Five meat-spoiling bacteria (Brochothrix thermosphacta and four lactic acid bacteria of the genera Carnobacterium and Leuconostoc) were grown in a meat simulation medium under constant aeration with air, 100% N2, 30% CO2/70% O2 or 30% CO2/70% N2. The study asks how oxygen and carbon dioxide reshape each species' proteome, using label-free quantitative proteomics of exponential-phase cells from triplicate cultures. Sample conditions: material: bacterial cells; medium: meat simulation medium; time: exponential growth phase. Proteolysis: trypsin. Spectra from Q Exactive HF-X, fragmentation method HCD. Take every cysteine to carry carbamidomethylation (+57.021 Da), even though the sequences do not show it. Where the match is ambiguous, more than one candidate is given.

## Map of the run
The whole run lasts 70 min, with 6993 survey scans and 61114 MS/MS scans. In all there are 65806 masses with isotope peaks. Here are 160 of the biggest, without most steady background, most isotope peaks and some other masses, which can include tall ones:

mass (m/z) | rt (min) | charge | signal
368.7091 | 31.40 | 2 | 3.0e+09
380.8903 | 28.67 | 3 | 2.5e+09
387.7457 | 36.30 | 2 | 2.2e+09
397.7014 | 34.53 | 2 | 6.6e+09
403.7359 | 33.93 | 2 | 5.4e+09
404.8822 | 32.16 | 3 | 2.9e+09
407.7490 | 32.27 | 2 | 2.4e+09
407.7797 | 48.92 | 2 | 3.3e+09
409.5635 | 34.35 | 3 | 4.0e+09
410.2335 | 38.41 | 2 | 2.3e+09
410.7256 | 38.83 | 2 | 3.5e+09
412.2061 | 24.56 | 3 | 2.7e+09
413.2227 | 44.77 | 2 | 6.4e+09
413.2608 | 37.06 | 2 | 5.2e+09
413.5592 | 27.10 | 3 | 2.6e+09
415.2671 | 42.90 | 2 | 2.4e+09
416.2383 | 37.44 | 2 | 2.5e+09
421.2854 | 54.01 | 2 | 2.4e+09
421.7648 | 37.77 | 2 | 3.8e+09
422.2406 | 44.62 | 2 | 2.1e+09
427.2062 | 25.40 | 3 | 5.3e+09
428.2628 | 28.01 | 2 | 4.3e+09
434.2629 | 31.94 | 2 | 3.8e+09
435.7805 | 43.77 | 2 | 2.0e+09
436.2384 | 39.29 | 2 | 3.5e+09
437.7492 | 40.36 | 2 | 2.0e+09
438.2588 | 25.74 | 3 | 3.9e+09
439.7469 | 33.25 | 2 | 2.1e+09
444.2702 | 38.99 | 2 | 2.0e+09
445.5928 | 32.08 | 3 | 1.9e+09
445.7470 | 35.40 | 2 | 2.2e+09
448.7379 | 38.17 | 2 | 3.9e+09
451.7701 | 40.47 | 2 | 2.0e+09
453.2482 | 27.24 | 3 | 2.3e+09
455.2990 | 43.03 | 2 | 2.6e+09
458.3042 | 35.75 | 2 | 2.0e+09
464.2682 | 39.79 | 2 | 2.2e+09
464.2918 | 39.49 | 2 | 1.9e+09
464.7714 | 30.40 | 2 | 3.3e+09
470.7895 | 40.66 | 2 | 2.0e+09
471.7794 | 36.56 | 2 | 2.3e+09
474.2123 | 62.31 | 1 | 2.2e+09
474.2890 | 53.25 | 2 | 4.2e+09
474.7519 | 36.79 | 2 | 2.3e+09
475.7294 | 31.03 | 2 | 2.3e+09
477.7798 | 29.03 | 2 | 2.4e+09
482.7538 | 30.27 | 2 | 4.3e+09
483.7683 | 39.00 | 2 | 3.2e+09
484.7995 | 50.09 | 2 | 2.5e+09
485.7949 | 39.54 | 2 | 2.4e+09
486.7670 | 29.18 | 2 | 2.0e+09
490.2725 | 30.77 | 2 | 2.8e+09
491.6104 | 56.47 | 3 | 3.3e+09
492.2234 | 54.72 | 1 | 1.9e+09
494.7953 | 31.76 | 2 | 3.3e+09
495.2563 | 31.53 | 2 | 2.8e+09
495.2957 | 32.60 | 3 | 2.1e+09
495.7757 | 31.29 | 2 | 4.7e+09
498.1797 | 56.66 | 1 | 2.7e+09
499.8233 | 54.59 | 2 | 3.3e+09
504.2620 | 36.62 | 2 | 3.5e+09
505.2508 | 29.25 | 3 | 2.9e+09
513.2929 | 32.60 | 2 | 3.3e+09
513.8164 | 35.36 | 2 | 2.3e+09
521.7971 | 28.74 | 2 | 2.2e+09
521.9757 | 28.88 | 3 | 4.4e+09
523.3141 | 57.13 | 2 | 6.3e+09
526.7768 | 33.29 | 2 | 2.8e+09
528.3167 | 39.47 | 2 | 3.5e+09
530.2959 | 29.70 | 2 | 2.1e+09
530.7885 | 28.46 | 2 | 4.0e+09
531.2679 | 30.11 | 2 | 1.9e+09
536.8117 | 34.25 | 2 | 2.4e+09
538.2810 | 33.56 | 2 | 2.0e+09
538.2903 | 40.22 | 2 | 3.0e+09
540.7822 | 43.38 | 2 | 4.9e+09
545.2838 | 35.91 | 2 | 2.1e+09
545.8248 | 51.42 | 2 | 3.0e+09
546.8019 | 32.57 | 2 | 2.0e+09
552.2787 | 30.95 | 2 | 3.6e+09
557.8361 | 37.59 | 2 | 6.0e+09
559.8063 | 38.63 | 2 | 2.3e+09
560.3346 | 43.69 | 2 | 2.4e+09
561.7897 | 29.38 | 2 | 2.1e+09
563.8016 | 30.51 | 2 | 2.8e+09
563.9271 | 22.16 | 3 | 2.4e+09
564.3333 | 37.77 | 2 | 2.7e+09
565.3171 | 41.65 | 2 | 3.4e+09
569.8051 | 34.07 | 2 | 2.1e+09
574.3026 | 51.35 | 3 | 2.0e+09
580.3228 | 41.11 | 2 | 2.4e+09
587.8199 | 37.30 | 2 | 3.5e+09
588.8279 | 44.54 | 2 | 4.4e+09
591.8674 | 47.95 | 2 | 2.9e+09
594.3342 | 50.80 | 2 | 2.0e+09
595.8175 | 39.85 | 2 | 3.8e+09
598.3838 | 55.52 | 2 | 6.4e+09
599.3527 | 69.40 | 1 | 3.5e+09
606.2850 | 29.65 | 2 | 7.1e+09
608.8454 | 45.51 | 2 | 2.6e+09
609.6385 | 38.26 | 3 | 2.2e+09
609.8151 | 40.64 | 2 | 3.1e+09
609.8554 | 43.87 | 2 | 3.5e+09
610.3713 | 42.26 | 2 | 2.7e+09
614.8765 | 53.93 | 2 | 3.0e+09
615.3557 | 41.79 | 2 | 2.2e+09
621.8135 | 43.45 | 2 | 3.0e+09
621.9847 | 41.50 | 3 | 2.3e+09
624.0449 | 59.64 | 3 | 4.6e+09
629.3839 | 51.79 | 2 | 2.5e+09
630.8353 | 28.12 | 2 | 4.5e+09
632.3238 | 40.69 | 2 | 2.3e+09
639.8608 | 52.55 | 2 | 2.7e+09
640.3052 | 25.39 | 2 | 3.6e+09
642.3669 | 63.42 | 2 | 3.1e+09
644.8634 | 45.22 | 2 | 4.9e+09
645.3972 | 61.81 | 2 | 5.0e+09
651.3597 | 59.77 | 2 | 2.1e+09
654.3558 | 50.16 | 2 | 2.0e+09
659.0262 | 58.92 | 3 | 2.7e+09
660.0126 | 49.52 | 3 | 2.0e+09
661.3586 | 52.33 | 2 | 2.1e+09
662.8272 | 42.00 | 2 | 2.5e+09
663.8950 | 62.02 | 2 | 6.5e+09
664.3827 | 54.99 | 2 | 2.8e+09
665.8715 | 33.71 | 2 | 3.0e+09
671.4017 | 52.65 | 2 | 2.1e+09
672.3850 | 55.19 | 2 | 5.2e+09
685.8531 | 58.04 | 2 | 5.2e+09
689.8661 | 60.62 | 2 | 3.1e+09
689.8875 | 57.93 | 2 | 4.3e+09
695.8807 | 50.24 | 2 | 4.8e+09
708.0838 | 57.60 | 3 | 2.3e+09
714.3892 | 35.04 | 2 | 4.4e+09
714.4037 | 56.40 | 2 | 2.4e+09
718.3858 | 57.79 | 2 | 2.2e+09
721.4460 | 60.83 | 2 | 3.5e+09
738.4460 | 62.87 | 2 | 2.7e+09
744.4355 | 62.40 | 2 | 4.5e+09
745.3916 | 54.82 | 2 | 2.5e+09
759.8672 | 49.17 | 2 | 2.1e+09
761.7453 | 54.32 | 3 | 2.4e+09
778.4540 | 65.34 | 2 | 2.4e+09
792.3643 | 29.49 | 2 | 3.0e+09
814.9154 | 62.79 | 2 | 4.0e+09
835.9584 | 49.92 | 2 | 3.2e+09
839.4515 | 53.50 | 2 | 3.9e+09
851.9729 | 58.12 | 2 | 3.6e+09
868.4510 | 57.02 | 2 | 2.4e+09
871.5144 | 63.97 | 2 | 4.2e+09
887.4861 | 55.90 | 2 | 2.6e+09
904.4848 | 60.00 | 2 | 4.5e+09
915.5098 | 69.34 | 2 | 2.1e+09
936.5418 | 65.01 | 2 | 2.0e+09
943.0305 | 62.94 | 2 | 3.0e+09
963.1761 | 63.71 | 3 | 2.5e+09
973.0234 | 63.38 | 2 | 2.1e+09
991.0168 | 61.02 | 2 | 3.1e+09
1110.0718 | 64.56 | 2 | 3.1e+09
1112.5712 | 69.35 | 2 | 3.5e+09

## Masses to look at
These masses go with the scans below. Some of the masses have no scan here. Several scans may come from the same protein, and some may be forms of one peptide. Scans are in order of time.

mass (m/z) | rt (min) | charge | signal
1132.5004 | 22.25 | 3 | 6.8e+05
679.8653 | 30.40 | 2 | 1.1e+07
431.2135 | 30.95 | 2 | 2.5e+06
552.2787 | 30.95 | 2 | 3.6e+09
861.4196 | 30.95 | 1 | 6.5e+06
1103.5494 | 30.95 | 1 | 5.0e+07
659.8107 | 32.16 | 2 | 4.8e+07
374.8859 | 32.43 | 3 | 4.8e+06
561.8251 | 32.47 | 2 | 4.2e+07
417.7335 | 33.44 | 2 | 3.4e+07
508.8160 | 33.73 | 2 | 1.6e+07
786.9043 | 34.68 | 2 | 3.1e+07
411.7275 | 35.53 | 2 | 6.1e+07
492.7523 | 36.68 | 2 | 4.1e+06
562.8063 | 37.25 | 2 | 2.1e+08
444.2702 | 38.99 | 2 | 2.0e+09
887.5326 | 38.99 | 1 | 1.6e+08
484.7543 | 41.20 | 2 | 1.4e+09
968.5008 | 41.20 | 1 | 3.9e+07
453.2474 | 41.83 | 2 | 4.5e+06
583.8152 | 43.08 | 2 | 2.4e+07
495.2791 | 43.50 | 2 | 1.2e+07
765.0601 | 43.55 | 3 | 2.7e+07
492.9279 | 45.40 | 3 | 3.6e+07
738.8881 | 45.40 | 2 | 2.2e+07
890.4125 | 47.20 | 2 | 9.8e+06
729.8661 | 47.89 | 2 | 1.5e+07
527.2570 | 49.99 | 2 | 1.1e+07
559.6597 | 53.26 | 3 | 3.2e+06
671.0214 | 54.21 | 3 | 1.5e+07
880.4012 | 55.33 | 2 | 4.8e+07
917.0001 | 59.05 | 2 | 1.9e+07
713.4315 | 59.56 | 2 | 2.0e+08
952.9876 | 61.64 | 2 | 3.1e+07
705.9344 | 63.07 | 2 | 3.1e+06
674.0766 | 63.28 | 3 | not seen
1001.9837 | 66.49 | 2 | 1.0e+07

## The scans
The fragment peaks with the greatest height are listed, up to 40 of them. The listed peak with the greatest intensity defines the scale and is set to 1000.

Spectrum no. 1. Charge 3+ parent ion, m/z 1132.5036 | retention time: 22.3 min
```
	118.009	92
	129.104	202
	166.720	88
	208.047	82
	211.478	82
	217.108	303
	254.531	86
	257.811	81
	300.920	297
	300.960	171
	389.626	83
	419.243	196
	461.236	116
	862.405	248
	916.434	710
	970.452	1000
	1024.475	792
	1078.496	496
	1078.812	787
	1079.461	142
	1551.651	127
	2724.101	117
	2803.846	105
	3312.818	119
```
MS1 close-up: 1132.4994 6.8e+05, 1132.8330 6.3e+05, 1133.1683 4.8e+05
Explained peaks: -
Match: no confident match

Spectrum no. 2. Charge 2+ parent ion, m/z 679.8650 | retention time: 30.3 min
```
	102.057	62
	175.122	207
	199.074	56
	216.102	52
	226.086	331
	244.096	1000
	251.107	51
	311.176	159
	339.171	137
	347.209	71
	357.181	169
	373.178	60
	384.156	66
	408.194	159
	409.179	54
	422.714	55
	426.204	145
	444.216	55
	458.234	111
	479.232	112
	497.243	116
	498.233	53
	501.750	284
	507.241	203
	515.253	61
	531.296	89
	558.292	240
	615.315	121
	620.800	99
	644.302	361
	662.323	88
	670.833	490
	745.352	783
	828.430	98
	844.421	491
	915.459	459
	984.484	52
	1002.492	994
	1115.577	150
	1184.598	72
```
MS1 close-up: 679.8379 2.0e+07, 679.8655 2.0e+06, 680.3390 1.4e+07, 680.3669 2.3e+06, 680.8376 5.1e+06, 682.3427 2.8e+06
Explained peaks: y1+ at 175.12; y4+ at 531.30; b7+ at 828.43; b10+ at 1184.60; y8-NH3++ at 479.23
Match: VRELTNDQLDR
Probability: 60%
Other possibilities: none in contention

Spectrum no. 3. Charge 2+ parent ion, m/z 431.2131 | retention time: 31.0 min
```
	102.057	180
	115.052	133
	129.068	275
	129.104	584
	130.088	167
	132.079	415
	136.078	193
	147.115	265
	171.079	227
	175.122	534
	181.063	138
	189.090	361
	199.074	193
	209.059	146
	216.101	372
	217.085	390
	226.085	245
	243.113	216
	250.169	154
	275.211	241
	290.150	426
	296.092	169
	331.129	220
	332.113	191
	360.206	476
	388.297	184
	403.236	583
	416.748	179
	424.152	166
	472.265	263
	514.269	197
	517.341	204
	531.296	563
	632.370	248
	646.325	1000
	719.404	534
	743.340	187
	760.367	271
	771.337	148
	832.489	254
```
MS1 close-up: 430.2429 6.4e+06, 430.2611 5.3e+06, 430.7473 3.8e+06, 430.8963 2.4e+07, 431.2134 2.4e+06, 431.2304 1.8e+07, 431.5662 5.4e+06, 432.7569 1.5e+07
Explained peaks: y1+ at 175.12; y2+ at 290.15; y3+ at 403.24; y4+ at 531.30; y5+ at 646.33; y6+ at 760.37; b2+ at 216.10; b3+ at 331.13; y4-NH3+ at 514.27; y6-NH3+ at 743.34; b2-NH3+ at 199.07
Match: TNDQLDR
Probability: 99%
Other possibilities: none in contention

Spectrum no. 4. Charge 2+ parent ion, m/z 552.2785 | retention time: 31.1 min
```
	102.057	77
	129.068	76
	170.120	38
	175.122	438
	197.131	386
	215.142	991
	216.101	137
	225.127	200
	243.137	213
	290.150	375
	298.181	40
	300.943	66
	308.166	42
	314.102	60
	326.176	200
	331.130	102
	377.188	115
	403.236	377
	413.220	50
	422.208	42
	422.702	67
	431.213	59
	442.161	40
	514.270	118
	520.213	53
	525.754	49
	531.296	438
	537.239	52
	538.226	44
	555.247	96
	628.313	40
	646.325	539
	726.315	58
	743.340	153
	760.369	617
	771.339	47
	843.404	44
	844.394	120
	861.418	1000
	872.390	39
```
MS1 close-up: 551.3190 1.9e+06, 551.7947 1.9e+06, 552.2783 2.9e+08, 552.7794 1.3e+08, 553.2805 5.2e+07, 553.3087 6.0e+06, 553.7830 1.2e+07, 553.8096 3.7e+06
Compared with scan 3, this peptide measures about 242.13 Da heavier. The two peak together, so the shorter may have broken off the longer in the ion source. Recurring here: scan 3's y1+, y2+, y3+, y4+, y5+ and y6+.
Explained peaks: y1+ at 175.12; y2+ at 290.15; y3+ at 403.24; y4+ at 531.30; y5+ at 646.33; y6+ at 760.37; y7+ at 861.42; y7++ at 431.21; b2+ at 243.14; y4-NH3+ at 514.27; y5-H2O+ at 628.31; y6-NH3+ at 743.34; y7-H2O+ at 843.40; y7-NH3+ at 844.39; y7-H2O++ at 422.21; y7-NH3++ at 422.70; b2-H2O+ at 225.13; b3-H2O+ at 326.18; b5-H2O+ at 555.25; a1+ at 102.06; a2+ at 215.14; int(TN) at 216.10; int(TND) at 331.13
Match: ELTNDQLDR
Probability: 99%
Other possibilities: none in contention

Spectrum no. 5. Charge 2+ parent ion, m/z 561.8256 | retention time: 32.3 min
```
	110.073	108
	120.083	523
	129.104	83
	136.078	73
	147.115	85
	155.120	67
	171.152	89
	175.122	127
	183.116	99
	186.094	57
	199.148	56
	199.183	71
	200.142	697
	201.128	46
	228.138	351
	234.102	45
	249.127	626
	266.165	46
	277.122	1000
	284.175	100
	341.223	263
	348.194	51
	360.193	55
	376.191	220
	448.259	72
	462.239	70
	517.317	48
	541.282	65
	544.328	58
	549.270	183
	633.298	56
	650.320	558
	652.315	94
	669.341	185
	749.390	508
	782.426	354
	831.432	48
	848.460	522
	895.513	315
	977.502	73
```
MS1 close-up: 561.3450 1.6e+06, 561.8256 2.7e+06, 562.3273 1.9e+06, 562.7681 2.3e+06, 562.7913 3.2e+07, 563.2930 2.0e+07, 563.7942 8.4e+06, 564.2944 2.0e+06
Explained peaks: y1+ at 147.12; y2+ at 284.18; y4+ at 541.28; y5+ at 669.34; y6+ at 782.43; y7+ at 895.51; y7++ at 448.26; b2+ at 228.14; b3+ at 341.22; y1-H2O+ at 129.10; y2-H2O+ at 266.17; y5-NH3+ at 652.32; a2+ at 200.14; imm H at 110.07
Match: NLLIQEQHK
Probability: 99%
Other possibilities: none in contention
Likely interfering peptide: FEVVTSNNSK, 2+, precursor 562.79. Ions: b2+ at 277.12; y3+ at 348.19; b3+ at 376.19; y4+ at 462.24; y5+ at 549.27; y6+ at 650.32; y7+ at 749.39; y8+ at 848.46; y9+ at 977.50

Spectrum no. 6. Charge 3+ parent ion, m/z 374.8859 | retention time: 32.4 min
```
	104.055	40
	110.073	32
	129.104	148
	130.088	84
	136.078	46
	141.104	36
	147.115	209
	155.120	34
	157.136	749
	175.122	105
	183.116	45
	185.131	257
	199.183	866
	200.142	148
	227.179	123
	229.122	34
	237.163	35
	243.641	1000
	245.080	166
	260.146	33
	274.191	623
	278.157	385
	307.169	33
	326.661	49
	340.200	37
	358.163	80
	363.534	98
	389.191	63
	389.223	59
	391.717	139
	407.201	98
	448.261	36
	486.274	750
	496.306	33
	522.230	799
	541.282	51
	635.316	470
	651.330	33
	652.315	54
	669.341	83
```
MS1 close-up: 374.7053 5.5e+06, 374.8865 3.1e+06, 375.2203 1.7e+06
Same neutral mass as scan 5, at another charge and at about the same time. The peaks in common include that scan's y1+, y4+, y5+ and y7++.
Explained peaks: y1+ at 147.12; y4+ at 541.28; y5+ at 669.34; y6++ at 391.72; y7++ at 448.26; y1-H2O+ at 129.10; y1-NH3+ at 130.09; y5-H2O+ at 651.33; y5-NH3+ at 652.32; y5-NH3++ at 326.66; a2+ at 200.14; imm H at 110.07
Match: NLLIQEQHK
Probability: 90%
Other possibilities: none in contention

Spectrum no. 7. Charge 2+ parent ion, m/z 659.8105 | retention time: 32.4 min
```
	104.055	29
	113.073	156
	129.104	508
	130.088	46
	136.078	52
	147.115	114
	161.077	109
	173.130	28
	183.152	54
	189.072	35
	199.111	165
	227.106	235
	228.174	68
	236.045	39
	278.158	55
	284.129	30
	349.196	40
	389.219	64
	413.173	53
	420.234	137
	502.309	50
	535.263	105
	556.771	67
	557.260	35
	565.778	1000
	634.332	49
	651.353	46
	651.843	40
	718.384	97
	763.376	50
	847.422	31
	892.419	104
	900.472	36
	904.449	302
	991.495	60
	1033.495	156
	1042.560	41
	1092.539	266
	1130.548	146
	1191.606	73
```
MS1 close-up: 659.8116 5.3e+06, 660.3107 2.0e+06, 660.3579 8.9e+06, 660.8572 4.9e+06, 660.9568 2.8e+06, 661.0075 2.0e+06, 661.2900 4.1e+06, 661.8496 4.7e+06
Explained peaks: y1+ at 147.12; y4+ at 389.22; y5+ at 502.31; y7+ at 718.38; y8+ at 847.42; y9+ at 904.45; y10+ at 1033.50; y11+ at 1130.55; y11++ at 565.78; b2+ at 189.07; y1-H2O+ at 129.10; y1-NH3+ at 130.09; y11-H2O++ at 556.77; y11-NH3++ at 557.26; a2+ at 161.08; int(PE-CO) at 199.11; int(PE) at 227.11; int(PEG) at 284.13; int(PEGE) at 413.17; imm M at 104.06
Match: GMPEGESELGGQK
Probability: 99%
Other possibilities: none in contention

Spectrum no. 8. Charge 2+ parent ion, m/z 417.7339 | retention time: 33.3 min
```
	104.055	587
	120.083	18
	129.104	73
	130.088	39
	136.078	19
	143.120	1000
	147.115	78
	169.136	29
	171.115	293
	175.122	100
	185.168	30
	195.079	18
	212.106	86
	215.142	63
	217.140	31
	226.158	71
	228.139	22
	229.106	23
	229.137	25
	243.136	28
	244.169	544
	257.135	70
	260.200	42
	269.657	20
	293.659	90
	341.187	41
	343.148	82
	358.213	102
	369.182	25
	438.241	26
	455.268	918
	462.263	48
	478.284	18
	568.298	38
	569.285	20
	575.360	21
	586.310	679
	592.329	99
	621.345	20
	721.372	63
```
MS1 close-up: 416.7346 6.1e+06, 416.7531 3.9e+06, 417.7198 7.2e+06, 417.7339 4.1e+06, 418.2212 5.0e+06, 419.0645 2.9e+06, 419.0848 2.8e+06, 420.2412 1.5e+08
Explained peaks: y1+ at 175.12; y4+ at 478.28; y5+ at 592.33; y6+ at 721.37; b2+ at 243.14; a2+ at 215.14; imm F at 120.08
Match: IENGFVR
Probability: 90%
Other possibilities: none in contention

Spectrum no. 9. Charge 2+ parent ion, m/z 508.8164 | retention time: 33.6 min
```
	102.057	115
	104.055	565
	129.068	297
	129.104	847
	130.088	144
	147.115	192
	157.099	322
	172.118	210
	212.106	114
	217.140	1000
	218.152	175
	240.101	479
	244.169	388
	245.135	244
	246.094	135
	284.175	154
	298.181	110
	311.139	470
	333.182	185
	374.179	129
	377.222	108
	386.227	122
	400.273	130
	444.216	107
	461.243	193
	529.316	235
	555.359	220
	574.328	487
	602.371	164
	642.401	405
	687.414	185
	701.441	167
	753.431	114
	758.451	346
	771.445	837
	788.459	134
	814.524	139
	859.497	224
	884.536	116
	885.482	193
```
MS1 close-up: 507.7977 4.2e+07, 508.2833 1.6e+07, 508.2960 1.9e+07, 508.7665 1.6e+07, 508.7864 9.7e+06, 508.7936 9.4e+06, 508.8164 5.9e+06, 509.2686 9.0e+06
Explained peaks: y5+ at 602.37; y6+ at 701.44; y7+ at 814.52; b3-H2O+ at 298.18
Match: TTLVEGLKR
Probability: 85%
Other possibilities: none in contention

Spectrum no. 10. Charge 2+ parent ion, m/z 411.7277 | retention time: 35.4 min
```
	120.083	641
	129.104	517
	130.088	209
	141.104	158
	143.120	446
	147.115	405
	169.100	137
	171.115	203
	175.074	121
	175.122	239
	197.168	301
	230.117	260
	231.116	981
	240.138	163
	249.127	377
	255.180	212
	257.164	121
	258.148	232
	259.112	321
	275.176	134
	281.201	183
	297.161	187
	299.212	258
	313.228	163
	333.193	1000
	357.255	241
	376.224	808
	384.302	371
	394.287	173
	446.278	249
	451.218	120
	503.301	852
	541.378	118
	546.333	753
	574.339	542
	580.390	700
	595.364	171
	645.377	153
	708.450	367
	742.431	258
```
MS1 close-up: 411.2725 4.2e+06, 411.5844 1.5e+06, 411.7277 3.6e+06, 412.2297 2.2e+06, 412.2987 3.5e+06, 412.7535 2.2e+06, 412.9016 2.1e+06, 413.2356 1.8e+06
Explained peaks: y1+ at 147.12; y2+ at 275.18; y3+ at 376.22; y5+ at 546.33; y1-NH3+ at 130.09; y2-NH3+ at 258.15; b2-H2O+ at 259.11; a2+ at 249.13; imm F at 120.08
Match: EFGLTQK
Probability: 60%
Other possibilities: none in contention

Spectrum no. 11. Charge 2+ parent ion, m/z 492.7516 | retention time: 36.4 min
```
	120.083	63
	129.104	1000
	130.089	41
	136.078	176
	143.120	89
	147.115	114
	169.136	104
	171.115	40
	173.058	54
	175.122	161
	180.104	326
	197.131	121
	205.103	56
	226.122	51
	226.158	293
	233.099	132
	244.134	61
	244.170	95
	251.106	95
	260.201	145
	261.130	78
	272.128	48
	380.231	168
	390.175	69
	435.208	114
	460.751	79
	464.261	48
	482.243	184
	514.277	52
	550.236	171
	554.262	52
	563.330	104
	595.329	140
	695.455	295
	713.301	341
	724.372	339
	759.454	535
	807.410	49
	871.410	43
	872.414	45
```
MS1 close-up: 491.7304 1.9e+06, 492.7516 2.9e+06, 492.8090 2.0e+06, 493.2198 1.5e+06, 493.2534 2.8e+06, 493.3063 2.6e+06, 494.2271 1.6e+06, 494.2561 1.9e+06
Explained peaks: y1+ at 175.12; y4+ at 482.24; y5+ at 595.33; y6+ at 724.37; y7+ at 871.41; b2+ at 261.13; b3+ at 390.18; y7-CH4SO+ at 807.41; b2-CH4SO+ at 197.13; precursor-CH4SO++ at 460.75; imm Y at 136.08; y7+ isotope at 872.41
Match: LM[+15.9949]EIGSYR
Probability: 99%
Other possibilities: none in contention

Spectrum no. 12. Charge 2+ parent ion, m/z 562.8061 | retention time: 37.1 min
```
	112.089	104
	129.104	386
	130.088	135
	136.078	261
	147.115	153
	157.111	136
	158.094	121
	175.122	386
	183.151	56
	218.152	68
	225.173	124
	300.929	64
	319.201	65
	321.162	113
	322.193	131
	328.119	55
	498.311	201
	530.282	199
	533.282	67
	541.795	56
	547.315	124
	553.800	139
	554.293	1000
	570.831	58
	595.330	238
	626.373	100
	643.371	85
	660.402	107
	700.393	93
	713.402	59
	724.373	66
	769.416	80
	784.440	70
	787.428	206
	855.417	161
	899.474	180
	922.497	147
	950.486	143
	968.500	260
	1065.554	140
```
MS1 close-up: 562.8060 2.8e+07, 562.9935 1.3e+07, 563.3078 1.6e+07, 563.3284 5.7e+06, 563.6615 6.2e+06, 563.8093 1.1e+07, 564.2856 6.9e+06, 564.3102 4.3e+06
Compared with scan 11, this peptide measures about 140.11 Da heavier. Recurring here: scan 11's y1+, y5+ and y6+. Moved by the same mass: scan 11's b3+ to 530.28 (b4+ here).
Explained peaks: y1+ at 175.12; y5+ at 595.33; y6+ at 724.37; y7+ at 855.42; y8+ at 968.50; b4+ at 530.28; b5+ at 643.37; b5++ at 322.19; b6+ at 700.39; b7+ at 787.43; b8+ at 950.49; y1-H2O+ at 157.11; y1-NH3+ at 158.09; y2-NH3+ at 321.16; b7-H2O+ at 769.42; a8+ at 922.50; precursor-H2O++ at 553.80; precursor-NH3++ at 554.29; imm R-NH3 at 112.09; imm Y at 136.08
Match: RLMEIGSYR
Probability: 99%
Other possibilities: none in contention

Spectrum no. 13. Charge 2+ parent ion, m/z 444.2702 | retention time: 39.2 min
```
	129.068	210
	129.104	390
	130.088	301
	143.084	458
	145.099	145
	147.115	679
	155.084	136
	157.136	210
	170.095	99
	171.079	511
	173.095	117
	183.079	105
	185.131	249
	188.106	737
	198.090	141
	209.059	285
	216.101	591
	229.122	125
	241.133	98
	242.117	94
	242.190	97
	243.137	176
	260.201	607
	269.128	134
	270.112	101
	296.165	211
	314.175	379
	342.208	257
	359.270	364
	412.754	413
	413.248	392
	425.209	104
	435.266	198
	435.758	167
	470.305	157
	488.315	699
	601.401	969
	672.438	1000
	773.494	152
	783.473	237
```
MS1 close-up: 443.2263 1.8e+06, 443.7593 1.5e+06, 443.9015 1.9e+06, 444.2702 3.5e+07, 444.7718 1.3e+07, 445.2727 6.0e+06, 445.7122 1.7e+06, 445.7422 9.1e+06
Explained peaks: y1+ at 147.12; y2+ at 260.20; y3+ at 359.27; y4+ at 488.32; y5+ at 601.40; y6+ at 672.44; y7+ at 773.49; b2+ at 216.10; y1-H2O+ at 129.10; y1-NH3+ at 130.09; y2-H2O+ at 242.19; y4-H2O+ at 470.31; b2-H2O+ at 198.09; b3-H2O+ at 269.13; b3-NH3+ at 270.11; a2+ at 188.11; precursor-H2O++ at 435.27; precursor-NH3++ at 435.76; int(TA-CO) at 145.10; int(TA-H2O) at 155.08; int(AI-CO) at 157.14; int(TA) at 173.10; int(AI) at 185.13; int(EV) at 229.12; int(IE) at 243.14; int(AIE-H2O) at 296.17; int(AIE) at 314.18; int(IEV) at 342.21; int(AIEV) at 413.25
Match: NTAIEVLK
Probability: 99%
Other possibilities: none in contention

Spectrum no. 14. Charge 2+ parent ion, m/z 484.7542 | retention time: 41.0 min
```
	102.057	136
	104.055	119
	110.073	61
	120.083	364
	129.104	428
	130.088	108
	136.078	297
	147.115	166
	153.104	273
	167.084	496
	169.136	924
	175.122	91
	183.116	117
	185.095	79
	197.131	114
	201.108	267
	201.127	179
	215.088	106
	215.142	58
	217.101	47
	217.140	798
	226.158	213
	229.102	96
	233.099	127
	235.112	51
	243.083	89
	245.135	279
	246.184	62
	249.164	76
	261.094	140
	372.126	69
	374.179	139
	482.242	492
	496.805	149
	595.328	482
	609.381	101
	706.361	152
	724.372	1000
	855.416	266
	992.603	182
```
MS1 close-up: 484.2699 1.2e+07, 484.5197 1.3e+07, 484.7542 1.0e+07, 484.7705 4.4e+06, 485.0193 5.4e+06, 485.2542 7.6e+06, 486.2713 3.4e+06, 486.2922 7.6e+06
Compared with scan 11, the neutral mass is about 15.99 Da lighter. The peaks in common include scan 11's y1+, y4+, y5+ and y6+. Shifted by that mass: that scan's b2+ to 245.14, b3+ to 374.18, y7+ to 855.42.
Explained peaks: y1+ at 175.12; y4+ at 482.24; y5+ at 595.33; y6+ at 724.37; y7+ at 855.42; b2+ at 245.14; b3+ at 374.18; y6-H2O+ at 706.36; a2+ at 217.14; int(ME-CO) at 233.10; int(ME-H2O) at 243.08; int(ME) at 261.09; imm E at 102.06; imm M at 104.06; imm Y at 136.08
Match: LMEIGSYR
Probability: 99%
Other possibilities: none in contention

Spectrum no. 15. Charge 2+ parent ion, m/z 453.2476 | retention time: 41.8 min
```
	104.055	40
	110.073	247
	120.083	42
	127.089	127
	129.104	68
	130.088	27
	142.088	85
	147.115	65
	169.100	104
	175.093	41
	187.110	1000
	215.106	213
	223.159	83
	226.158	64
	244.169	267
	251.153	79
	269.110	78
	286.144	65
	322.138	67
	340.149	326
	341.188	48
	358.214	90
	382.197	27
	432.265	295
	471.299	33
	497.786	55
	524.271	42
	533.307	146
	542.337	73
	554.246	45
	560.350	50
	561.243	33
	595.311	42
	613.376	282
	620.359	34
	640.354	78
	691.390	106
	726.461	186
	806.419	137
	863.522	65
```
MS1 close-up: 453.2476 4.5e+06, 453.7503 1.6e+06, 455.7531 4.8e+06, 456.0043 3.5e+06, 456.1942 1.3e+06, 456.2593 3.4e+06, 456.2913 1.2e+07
Explained peaks: y1+ at 147.12; y5+ at 560.35; y6+ at 691.39; y7+ at 806.42; b2+ at 215.11; y1-H2O+ at 129.10; y1-NH3+ at 130.09; y5-H2O+ at 542.34; a2+ at 187.11; imm M at 104.06
Match: VDMSNLVK
Probability: 99%
Other possibilities: none in contention

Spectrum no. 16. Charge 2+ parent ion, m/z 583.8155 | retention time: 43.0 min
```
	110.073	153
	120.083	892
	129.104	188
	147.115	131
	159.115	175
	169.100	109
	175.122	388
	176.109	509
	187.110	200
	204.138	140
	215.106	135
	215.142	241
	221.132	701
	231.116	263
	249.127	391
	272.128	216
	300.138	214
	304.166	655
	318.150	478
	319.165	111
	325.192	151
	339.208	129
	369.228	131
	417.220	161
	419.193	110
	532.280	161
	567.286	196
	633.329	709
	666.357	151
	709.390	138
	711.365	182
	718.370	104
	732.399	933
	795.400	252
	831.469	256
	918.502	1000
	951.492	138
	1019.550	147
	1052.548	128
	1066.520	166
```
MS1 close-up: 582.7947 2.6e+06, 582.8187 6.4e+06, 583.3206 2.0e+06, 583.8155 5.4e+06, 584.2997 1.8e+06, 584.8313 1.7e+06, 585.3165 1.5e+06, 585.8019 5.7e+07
Explained peaks: y1+ at 175.12; y2+ at 304.17; y3+ at 419.19; y4+ at 532.28; y5+ at 633.33; y6+ at 732.40; y7+ at 831.47; y8+ at 918.50; y9+ at 1019.55; b2+ at 249.13; b2-H2O+ at 231.12; b3-H2O+ at 318.15; b4-H2O+ at 417.22; a2+ at 221.13; int(SV-CO) at 159.12; int(SV-H2O) at 169.10; int(SV) at 187.11; int(TI) at 215.14; imm F at 120.08
Match: FTSVVTIDER
Probability: 99%
Other possibilities: none in contention

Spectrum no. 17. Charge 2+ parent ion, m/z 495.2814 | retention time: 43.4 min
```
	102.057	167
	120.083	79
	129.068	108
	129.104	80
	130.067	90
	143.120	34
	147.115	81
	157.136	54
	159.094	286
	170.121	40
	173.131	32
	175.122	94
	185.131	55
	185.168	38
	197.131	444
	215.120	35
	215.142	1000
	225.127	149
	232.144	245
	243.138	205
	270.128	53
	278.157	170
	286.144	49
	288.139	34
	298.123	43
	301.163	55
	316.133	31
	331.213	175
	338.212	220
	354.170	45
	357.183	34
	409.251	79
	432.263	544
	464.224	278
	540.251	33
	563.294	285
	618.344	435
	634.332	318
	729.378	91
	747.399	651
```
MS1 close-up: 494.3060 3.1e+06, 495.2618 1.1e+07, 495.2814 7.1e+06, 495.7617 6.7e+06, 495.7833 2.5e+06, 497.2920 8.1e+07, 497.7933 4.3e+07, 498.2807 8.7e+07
Explained peaks: y1+ at 147.12; y2+ at 278.16; y4+ at 464.22; y5+ at 563.29; y6+ at 634.33; b2+ at 243.14; y1-H2O+ at 129.10; b2-H2O+ at 225.13; b3-H2O+ at 338.21; b4-H2O+ at 409.25; a1+ at 102.06; a2+ at 215.14; int(LA-CO) at 157.14; int(LA) at 185.13; int(VGE) at 286.14; int(AVGE) at 357.18
Match: EILAVGEMK
Probability: 90%
Other possibilities: none in contention

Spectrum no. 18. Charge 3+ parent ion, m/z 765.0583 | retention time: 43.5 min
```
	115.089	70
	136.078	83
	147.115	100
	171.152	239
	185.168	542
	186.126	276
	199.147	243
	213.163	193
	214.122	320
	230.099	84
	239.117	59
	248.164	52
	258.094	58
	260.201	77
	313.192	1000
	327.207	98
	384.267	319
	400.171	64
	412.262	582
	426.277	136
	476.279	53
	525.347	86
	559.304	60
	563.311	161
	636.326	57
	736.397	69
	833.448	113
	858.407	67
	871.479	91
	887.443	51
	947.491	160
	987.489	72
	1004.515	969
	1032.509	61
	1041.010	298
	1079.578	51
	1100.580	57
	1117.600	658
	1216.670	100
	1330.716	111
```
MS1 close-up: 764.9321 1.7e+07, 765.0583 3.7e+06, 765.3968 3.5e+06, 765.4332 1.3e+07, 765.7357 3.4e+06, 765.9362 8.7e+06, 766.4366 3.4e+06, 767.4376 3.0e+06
Explained peaks: y1+ at 147.12; y2+ at 248.16; y9+ at 1079.58; y16++ at 887.44; y19++ at 1041.01; b2+ at 213.16; a2+ at 185.17; imm Y at 136.08
Match: VISGYTGGHVENPTYEEVLTK
Probability: 90%
Other possibilities: none in contention
Likely interfering peptide: VVNVIGNGNVSTDIK, 2+, precursor 764.93. Ions: b2+ at 199.15; y2+ at 260.20; b3+ at 313.19; b4+ at 412.26; y4+ at 476.28; b5+ at 525.35; y5+ at 563.31; y8+ at 833.45; y9+ at 947.49; y10+ at 1004.52; y11+ at 1117.60; y12+ at 1216.67; y13+ at 1330.72

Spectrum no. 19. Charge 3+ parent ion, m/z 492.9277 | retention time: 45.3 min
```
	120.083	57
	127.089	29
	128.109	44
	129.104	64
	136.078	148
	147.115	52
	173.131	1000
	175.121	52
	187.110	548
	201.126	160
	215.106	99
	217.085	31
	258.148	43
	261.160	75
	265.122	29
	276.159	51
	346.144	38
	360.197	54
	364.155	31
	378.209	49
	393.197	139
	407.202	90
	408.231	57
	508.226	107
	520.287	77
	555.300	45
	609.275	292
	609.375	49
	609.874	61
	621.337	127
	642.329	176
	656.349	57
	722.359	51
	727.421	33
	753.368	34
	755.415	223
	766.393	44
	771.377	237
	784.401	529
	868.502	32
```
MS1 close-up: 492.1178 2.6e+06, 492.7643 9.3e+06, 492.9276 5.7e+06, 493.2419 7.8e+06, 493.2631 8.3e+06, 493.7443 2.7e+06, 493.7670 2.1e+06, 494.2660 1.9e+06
Explained peaks: y1+ at 175.12; y3+ at 393.20; y4+ at 508.23; y5+ at 609.28; y6+ at 722.36; b6+ at 642.33; b7+ at 755.42; b7++ at 378.21; b8+ at 868.50; a7+ at 727.42
Match: GADRIELITDSMR
Probability: 99%
Other possibilities: none in contention
Likely interfering peptide: SIYTLMEK, 2+, precursor 492.76. Ions: y1+ at 147.12; b2+ at 201.13; y2+ at 276.16; y3+ at 407.20; y4+ at 520.29; y5+ at 621.34; y6+ at 784.40

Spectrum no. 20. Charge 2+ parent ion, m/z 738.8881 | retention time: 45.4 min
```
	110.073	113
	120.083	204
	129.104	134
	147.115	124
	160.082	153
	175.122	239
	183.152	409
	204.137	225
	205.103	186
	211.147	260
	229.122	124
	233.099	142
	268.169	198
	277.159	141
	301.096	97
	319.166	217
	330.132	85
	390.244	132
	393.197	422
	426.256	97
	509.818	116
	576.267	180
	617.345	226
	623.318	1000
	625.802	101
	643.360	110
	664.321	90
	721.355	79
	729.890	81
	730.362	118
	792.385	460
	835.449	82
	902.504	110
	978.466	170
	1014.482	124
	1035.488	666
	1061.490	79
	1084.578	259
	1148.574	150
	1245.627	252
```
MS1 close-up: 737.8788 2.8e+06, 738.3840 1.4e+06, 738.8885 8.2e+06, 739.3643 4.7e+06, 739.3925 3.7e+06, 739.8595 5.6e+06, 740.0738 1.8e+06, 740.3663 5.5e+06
Explained peaks: y1+ at 175.12; y3+ at 393.20; y7+ at 835.45; y10++ at 617.35; b10+ at 1084.58; precursor-H2O++ at 729.89
Match: GADRIELITDSMR
Probability: 90%
Other possibilities: none in contention
Likely interfering peptide: MTPLGWGASEEATK, 2+, precursor 739.36. Ions: y1+ at 147.12; b2+ at 233.10; y6+ at 664.32; y8+ at 792.39; y9+ at 978.47; y10+ at 1035.49; y11+ at 1148.57; y12+ at 1245.63

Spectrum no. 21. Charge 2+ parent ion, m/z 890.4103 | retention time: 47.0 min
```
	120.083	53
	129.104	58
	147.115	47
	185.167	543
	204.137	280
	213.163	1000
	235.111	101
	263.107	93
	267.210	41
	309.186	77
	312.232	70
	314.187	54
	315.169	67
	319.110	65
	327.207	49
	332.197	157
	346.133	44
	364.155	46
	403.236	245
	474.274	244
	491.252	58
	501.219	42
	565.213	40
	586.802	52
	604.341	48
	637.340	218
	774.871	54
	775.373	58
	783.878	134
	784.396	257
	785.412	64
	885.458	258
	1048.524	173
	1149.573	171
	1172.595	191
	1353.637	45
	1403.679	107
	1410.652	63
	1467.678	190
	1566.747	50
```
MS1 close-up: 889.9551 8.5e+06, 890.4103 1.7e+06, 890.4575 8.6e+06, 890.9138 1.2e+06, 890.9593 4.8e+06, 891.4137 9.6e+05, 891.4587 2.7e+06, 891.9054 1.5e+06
Explained peaks: y1+ at 147.12; y2+ at 204.14; y5+ at 491.25; y6+ at 604.34; y11+ at 1172.60; y11++ at 586.80; b2+ at 263.11; b3+ at 364.16; y1-H2O+ at 129.10; a2+ at 235.11; imm F at 120.08
Match: DFTDEPNDEIIDATGK
Probability: 90%
Other possibilities: none in contention
Likely interfering peptide: VLVGGGM[+15.9949]TYTFYAAQGK, 2+, precursor 889.95. Ions: b2+ at 213.16; b3+ at 312.23; y3+ at 332.20; y4+ at 403.24; y5+ at 474.27; y6+ at 637.34; y8+ at 885.46; y9+ at 1048.52; y10+ at 1149.57; y12+ at 1353.64; y13+ at 1410.65; y14+ at 1467.68; y15+ at 1566.75

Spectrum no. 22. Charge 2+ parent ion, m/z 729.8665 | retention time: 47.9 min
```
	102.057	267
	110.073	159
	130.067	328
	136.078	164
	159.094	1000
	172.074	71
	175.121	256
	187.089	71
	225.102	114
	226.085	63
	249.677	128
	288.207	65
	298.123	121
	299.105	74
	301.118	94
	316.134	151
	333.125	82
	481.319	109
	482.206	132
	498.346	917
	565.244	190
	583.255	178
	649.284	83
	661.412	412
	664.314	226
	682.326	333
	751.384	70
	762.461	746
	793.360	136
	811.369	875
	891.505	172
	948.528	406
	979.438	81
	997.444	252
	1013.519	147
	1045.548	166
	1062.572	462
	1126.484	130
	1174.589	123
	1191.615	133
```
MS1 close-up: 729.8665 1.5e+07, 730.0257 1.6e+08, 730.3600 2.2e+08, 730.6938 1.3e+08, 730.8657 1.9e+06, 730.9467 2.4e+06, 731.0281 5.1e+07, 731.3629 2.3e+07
Explained peaks: y1+ at 175.12; y2+ at 288.21; y6+ at 751.38; y8+ at 1013.52; b3+ at 333.13; imm E at 102.06; imm Y at 136.08
Match: NSMIYVYNEGLR
Probability: 90%
Other possibilities: none in contention
Likely interfering peptide: HSQETVEWENGETYPLIR, 3+, precursor 730.03. Ions: b2+ at 225.10; b4+ at 482.21; y4+ at 498.35; b5+ at 583.26; y5+ at 661.41; b6+ at 682.33; y6+ at 762.46; b7+ at 811.37; y7+ at 891.51; y8+ at 948.53; b8+ at 997.44; y9+ at 1062.57; y10+ at 1191.62

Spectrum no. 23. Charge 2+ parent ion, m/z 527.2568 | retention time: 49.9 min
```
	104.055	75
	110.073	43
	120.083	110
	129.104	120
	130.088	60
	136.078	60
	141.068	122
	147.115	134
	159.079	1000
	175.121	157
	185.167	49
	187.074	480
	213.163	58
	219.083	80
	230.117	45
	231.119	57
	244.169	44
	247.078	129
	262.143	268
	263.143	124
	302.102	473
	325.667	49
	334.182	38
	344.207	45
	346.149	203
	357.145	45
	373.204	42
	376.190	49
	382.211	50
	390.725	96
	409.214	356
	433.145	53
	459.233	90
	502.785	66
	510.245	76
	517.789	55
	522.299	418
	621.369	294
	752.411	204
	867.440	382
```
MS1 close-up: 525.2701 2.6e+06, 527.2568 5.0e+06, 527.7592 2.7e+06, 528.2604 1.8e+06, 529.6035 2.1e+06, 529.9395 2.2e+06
Explained peaks: y1+ at 147.12; y2+ at 262.14; y3+ at 409.21; y4+ at 522.30; y5+ at 621.37; y6+ at 752.41; y7+ at 867.44; b2+ at 187.07; b3+ at 302.10; b4+ at 433.15; y1-H2O+ at 129.10; y1-NH3+ at 130.09; a2+ at 159.08; int(VL-CO) at 185.17; int(VL) at 213.16; int(DM-CO) at 219.08; int(MV) at 231.12; int(DM) at 247.08; int(MVL) at 344.21; int(DMV) at 346.15; int(LFD) at 376.19; int(DMVL) at 459.23; imm M at 104.06; imm F at 120.08
Match: DADMVLFDK
Probability: 99%
Other possibilities: none in contention

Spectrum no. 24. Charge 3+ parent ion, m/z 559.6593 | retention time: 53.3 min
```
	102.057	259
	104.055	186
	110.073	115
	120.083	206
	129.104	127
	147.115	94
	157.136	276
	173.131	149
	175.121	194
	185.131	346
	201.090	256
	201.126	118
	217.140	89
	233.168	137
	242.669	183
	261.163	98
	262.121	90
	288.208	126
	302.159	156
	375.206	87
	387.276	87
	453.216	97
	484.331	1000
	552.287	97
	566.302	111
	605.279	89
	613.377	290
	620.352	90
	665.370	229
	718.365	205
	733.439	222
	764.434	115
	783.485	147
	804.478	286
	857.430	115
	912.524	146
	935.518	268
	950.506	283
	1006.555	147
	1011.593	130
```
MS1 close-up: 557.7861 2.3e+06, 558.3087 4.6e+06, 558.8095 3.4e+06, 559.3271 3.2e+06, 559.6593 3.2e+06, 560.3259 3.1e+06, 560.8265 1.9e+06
Explained peaks: y1+ at 175.12; y2+ at 288.21; y3+ at 387.28; y4+ at 484.33; y4++ at 242.67; y5+ at 613.38; y7+ at 783.49; y8+ at 912.52; y9+ at 1011.59; b5+ at 552.29; b6+ at 665.37; b7+ at 764.43; b9+ at 950.51; int(SDLH) at 453.22; imm E at 102.06; imm H at 110.07
Match: VSDLHLVEGIEPVLR via the M+1 peak
Probability: 99%
Other possibilities: none in contention

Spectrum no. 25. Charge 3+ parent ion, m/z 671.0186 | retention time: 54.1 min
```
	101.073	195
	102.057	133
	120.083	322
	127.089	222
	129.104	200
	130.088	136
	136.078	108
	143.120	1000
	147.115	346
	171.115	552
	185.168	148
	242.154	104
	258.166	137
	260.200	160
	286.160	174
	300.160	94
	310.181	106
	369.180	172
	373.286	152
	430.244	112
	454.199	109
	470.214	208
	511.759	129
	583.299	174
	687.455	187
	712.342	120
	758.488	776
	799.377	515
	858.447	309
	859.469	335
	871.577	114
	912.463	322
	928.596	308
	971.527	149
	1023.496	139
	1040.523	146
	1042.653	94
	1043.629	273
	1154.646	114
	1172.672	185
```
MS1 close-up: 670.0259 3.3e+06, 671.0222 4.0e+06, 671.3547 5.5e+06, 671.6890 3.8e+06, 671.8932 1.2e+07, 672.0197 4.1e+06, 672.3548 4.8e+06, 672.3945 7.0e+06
Explained peaks: y1+ at 147.12; y2+ at 310.18; y3+ at 470.21; y4+ at 583.30; y5+ at 712.34; y6+ at 799.38; y7+ at 912.46; y8+ at 1040.52; b2+ at 286.16; b7+ at 858.45; b8+ at 971.53; y1-H2O+ at 129.10; y1-NH3+ at 130.09; y8-NH3+ at 1023.50; y8-H2O++ at 511.76; a2+ at 258.17; imm Q at 101.07; imm E at 102.06; imm Y at 136.08
Match: VWSKDELIQLSELCYK
Probability: 99%
Other possibilities: none in contention
Likely interfering peptide: GIENGIANSILIK, 2+, precursor 671.40. Ions: b2+ at 171.12; y2+ at 260.20; b3+ at 300.16; y3+ at 373.29; y7+ at 758.49; y8+ at 871.58; y9+ at 928.60

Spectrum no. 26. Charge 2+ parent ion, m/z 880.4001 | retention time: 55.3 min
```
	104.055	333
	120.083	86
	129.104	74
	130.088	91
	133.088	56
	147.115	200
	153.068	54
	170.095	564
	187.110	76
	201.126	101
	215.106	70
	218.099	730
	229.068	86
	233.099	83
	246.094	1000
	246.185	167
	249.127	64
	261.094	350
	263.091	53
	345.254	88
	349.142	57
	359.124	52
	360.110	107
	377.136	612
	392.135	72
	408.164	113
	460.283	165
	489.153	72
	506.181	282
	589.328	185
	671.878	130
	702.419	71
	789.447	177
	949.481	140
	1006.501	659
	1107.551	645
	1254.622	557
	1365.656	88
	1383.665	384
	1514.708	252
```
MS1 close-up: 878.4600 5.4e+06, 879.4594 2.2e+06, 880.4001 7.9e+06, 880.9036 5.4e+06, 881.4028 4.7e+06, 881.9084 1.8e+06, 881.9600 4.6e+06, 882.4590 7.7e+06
Explained peaks: y1+ at 147.12; y2+ at 246.19; y3+ at 345.25; y4+ at 460.28; y5+ at 589.33; y6+ at 702.42; y7+ at 789.45; y8+ at 949.48; y9+ at 1006.50; y10+ at 1107.55; y11+ at 1254.62; y12+ at 1383.67; y13+ at 1514.71; b2+ at 246.09; b3+ at 377.14; b4+ at 506.18; y1-H2O+ at 129.10; y1-NH3+ at 130.09; y12-H2O+ at 1365.66; b2-NH3+ at 229.07; b3-H2O+ at 359.12; b3-NH3+ at 360.11; b4-NH3+ at 489.15; a2+ at 218.10; a3+ at 349.14; int(DV-CO) at 187.11; int(SI) at 201.13; int(DV) at 215.11; int(ME-CO) at 233.10; int(FT) at 249.13; int(ME) at 261.09; int(MM) at 263.09; int(MME) at 392.14; int(MEF) at 408.16; imm M at 104.06; imm F at 120.08
Match: NMMEFTGCSIEDVVK
Probability: 99%
Other possibilities: none in contention

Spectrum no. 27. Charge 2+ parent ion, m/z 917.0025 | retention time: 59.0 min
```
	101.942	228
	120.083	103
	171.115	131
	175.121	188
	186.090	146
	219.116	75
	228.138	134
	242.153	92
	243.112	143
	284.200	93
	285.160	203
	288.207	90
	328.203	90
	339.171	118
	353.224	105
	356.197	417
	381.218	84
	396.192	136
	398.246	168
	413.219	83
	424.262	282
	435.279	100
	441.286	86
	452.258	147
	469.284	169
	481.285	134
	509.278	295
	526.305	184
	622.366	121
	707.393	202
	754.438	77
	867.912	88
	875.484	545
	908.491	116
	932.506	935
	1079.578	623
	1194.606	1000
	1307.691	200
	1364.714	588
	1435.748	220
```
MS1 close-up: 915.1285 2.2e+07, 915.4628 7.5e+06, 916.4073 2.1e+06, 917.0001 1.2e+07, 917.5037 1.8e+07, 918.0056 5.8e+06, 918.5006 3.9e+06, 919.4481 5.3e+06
Explained peaks: y1+ at 175.12; y2+ at 288.21; y3+ at 435.28; y6+ at 707.39; y8+ at 875.48; y9+ at 932.51; y10+ at 1079.58; y11+ at 1194.61; y12+ at 1307.69; y13+ at 1364.71; y14+ at 1435.75; b2+ at 171.12; b3+ at 284.20; b4+ at 398.25; b5+ at 469.28; b6+ at 526.31; b4-NH3+ at 381.22; b5-NH3+ at 452.26; b6-NH3+ at 509.28; b7-NH3+ at 622.37; a5+ at 441.29; precursor-NH3++ at 908.49; int(NA) at 186.09; int(LN) at 228.14; int(AGI) at 242.15; int(NAG) at 243.11; int(GLN) at 285.16; int(GLNA) at 356.20; imm F at 120.08
Match: IGLNAGIDFGPAGSQFLR
Probability: 99%
Other possibilities: none in contention

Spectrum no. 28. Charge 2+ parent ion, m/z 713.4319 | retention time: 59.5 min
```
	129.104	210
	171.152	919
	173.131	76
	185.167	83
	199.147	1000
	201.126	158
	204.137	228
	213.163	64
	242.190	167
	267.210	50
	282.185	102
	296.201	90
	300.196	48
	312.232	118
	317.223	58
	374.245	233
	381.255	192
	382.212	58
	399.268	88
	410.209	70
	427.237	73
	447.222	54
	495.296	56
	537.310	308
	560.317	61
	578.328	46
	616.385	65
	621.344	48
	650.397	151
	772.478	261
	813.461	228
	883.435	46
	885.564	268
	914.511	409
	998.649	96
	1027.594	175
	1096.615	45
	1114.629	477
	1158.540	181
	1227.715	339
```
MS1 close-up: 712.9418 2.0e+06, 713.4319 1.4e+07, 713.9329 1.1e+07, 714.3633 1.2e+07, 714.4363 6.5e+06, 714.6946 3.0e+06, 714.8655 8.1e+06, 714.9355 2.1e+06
Explained peaks: y2+ at 204.14; y3+ at 317.22; y4+ at 374.25; y5+ at 537.31; y6+ at 650.40; y7+ at 813.46; y8+ at 914.51; y9+ at 1027.59; y10+ at 1114.63; y11+ at 1227.72; b2+ at 199.15; b3+ at 312.23; b4+ at 399.27; y1-H2O+ at 129.10; y3-NH3+ at 300.20; y10-H2O+ at 1096.62; b4-H2O+ at 381.26; a2+ at 171.15; int(IS-CO) at 173.13; int(VI-CO) at 185.17; int(IS) at 201.13; int(VI) at 213.16
Match: VVISLTYIYGIGK
Probability: 99%
Other possibilities: none in contention
Likely interfering peptide: LGANAILGVSIAVAR, 2+, precursor 712.94. Ions: b5+ at 427.24; y6+ at 616.39; y8+ at 772.48; y9+ at 885.56; y10+ at 998.65

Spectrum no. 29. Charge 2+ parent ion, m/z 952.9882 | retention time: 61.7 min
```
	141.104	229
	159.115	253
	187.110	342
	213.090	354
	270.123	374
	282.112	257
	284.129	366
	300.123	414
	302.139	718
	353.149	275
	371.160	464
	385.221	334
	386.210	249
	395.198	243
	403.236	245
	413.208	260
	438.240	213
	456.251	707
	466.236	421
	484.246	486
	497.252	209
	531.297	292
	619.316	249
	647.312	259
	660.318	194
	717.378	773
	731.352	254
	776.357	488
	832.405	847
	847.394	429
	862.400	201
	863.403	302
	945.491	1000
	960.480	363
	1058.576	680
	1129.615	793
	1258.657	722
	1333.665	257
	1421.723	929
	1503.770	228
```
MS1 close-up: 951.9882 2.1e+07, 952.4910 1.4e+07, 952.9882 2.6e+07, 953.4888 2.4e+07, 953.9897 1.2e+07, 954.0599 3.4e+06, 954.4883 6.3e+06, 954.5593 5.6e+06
Explained peaks: y3+ at 403.24; y4+ at 531.30; y5+ at 717.38; y6+ at 832.41; y7+ at 945.49; y8+ at 1058.58; y9+ at 1129.62; y10+ at 1258.66; y11+ at 1421.72; b3+ at 284.13; b4+ at 371.16; b5+ at 484.25; b6+ at 647.31; b7+ at 776.36; b8+ at 847.39; b9+ at 960.48; y3-H2O+ at 385.22; y3-NH3+ at 386.21; b4-H2O+ at 353.15; b5-H2O+ at 466.24; a2+ at 141.10; a5+ at 456.25; a6+ at 619.32; int(PD) at 213.09; int(PDS-H2O) at 282.11; int(PDS) at 300.12; int(PDSL) at 413.21
Match: APDSLYEAIIDWQQQK
Probability: 99%
Other possibilities: none in contention
Likely interfering peptide: SVDVGINELIMAYNLHN, 2+, precursor 951.49. Ions: b2+ at 187.11; y2+ at 270.12; b3+ at 302.14; y4+ at 497.25; y5+ at 660.32; y6+ at 731.35; y7+ at 862.40

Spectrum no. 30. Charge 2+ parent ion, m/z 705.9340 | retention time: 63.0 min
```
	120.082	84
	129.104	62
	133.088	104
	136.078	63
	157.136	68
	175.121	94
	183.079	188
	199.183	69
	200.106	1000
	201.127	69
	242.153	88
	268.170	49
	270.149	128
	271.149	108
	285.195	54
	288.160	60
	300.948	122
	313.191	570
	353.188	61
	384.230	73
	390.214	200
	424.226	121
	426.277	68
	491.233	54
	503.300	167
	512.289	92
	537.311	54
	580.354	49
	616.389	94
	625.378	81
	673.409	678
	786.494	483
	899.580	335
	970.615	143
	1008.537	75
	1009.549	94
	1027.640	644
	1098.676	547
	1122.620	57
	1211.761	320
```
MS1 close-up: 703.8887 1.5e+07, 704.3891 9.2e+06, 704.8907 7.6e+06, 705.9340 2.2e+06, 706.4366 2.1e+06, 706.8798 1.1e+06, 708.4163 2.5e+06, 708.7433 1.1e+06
Explained peaks: y1+ at 175.12; y3+ at 390.21; y4+ at 503.30; y5+ at 616.39; y6+ at 673.41; y7+ at 786.49; y8+ at 899.58; y9+ at 970.62; y10+ at 1027.64; y11+ at 1098.68; y12+ at 1211.76; b2+ at 200.11; b3+ at 313.19; b4+ at 384.23; b6+ at 512.29; b7+ at 625.38; b2-NH3+ at 183.08; b5-NH3+ at 424.23; a3+ at 285.20; int(LS) at 201.13; int(QL) at 242.15
Match: AQLAGALLGILSQR
Probability: 99%
Other possibilities: none in contention

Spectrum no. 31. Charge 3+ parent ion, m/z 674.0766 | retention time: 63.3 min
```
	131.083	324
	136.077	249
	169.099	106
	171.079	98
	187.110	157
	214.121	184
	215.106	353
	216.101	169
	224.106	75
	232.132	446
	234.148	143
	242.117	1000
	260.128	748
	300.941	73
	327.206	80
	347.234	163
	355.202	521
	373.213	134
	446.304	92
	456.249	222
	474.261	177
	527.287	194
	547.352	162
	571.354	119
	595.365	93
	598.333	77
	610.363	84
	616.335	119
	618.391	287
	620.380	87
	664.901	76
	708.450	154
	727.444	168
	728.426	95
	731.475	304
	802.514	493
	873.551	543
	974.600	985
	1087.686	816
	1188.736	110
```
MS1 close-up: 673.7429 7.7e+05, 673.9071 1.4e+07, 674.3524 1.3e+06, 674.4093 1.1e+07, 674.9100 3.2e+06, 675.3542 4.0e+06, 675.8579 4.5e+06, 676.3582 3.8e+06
Explained peaks: y5+ at 571.35; y7+ at 727.44; b5+ at 595.37; b6+ at 708.45
Match: RIPIDIPSLSSLGVPDVLK via the M+1 peak
Probability: 40%
Other possibilities: none in contention

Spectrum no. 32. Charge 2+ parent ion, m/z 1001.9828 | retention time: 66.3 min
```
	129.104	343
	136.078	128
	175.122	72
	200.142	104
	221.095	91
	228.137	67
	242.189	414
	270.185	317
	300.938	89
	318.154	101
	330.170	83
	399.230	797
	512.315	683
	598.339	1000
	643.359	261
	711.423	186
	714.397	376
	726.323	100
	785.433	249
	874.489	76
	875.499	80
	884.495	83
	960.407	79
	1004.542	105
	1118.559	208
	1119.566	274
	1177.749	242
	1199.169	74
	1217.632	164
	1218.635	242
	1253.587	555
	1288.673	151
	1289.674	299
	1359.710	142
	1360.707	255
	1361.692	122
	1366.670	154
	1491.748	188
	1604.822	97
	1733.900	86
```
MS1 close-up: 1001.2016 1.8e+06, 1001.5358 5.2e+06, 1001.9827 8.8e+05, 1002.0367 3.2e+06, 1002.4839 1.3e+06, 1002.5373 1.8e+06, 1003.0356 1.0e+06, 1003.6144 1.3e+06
Explained peaks: y6+ at 726.32; y10+ at 1253.59; y11+ at 1366.67; b2+ at 221.10; imm Y at 136.08
Match: YGSTEVLPMWIADMDFK
Probability: 90%
Other possibilities: none in contention

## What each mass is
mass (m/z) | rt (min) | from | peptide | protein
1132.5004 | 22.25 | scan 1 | unassigned | -
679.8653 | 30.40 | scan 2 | VRELTNDQLDR (uncertain) | rpsM, if the peptide is right
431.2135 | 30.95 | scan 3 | TNDQLDR | rpsM
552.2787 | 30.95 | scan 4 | ELTNDQLDR | rpsM
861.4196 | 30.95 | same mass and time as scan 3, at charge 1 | TNDQLDR | rpsM
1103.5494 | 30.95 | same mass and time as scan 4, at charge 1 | ELTNDQLDR | rpsM
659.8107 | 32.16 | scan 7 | GMPEGESELGGQK | nagA
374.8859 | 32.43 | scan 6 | NLLIQEQHK | cysteine-S-conjugate beta-lyase (A0A7Z8CYU5)
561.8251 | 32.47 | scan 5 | NLLIQEQHK | cysteine-S-conjugate beta-lyase (A0A7Z8CYU5)
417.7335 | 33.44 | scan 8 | IENGFVR | nagA
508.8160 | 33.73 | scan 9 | TTLVEGLKR | a variant or close relative of cysteine-S-conjugate beta-lyase (A0A7Z8CYU5)
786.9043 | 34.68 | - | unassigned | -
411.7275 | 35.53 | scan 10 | EFGLTQK (uncertain) | nagA, if the peptide is right
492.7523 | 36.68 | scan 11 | LM[+15.9949]EIGSYR | rpsM
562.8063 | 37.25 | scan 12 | RLMEIGSYR | rpsM
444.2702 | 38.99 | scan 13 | NTAIEVLK | rpsM
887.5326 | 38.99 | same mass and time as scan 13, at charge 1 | NTAIEVLK | rpsM
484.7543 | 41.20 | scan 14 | LMEIGSYR | rpsM
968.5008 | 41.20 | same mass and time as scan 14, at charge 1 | LMEIGSYR | rpsM
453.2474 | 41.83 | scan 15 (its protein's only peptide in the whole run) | VDMSNLVK | ECF transporter S component (A0AAW8R7Z0) (rests on one peptide)
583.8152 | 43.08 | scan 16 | FTSVVTIDER | cysteine-S-conjugate beta-lyase (A0A7Z8CYU5)
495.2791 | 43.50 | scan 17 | EILAVGEMK | nagA
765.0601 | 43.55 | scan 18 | VISGYTGGHVENPTYEEVLTK | msrA
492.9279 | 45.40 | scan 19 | GADRIELITDSMR | nagA
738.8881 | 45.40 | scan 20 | GADRIELITDSMR | nagA
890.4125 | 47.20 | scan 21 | DFTDEPNDEIIDATGK | nagA
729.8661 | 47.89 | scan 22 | NSMIYVYNEGLR | cysteine-S-conjugate beta-lyase (A0A7Z8CYU5)
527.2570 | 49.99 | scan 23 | DADMVLFDK | nagA
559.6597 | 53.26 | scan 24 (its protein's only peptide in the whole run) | VSDLHLVEGIEPVLR via the M+1 peak | Type IV pili twitching motility protein PilT (A0A7Z8CZG0) (rests on one peptide)
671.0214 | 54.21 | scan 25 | VWSKDELIQLSELCYK | cysteine-S-conjugate beta-lyase (A0A7Z8CYU5)
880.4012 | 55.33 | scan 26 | NMMEFTGCSIEDVVK | nagA
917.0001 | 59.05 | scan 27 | IGLNAGIDFGPAGSQFLR | cysteine-S-conjugate beta-lyase (A0A7Z8CYU5)
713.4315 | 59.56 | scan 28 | VVISLTYIYGIGK | rpsM
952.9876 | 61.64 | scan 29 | APDSLYEAIIDWQQQK | cysteine-S-conjugate beta-lyase (A0A7Z8CYU5)
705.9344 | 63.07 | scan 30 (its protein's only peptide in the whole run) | AQLAGALLGILSQR | Type IV pili twitching motility protein PilT (A0A7Z8CZG0) (rests on one peptide)
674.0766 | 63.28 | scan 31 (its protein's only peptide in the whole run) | RIPIDIPSLSSLGVPDVLK via the M+1 peak (only a guess) | Type IV pili twitching motility protein PilT (A0A7Z8CZG0), if the peptide is right (rests on one peptide)
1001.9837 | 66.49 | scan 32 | YGSTEVLPMWIADMDFK | cysteine-S-conjugate beta-lyase (A0A7Z8CYU5)

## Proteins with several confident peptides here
- Scans 3, 4, 11, 12, 13, 14 and 28: 6 peptides of Small ribosomal subunit protein uS13 (rpsM, A0A2R7ZU74). These scans cover residues 15-35, 47-55 and 79-87 of its 121 residues. Scan 2 may belong here too.
- Scans 5, 6, 9, 16, 22, 25, 27, 29 and 32: 8 peptides of cysteine-S-conjugate beta-lyase (CKN69_05280, A0A7Z8CYU5) or of its close relatives.
- Scans 7, 8, 17, 19, 20, 21, 23 and 26: 7 peptides of N-acetylglucosamine-6-phosphate deacetylase (nagA, A0A2R7ZXS8). These scans cover residues 18-24, 28-52, 262-274, 277-289, 317-331 and 354-362 of its 379 residues. Scan 10 may belong here too.
- Scans 24 and 30: 2 peptides of Type IV pili twitching motility protein PilT (CKN69_06320, A0A7Z8CZG0). These scans cover residues 86-100 and 326-339 of its 417 residues. Scan 31 may belong here too.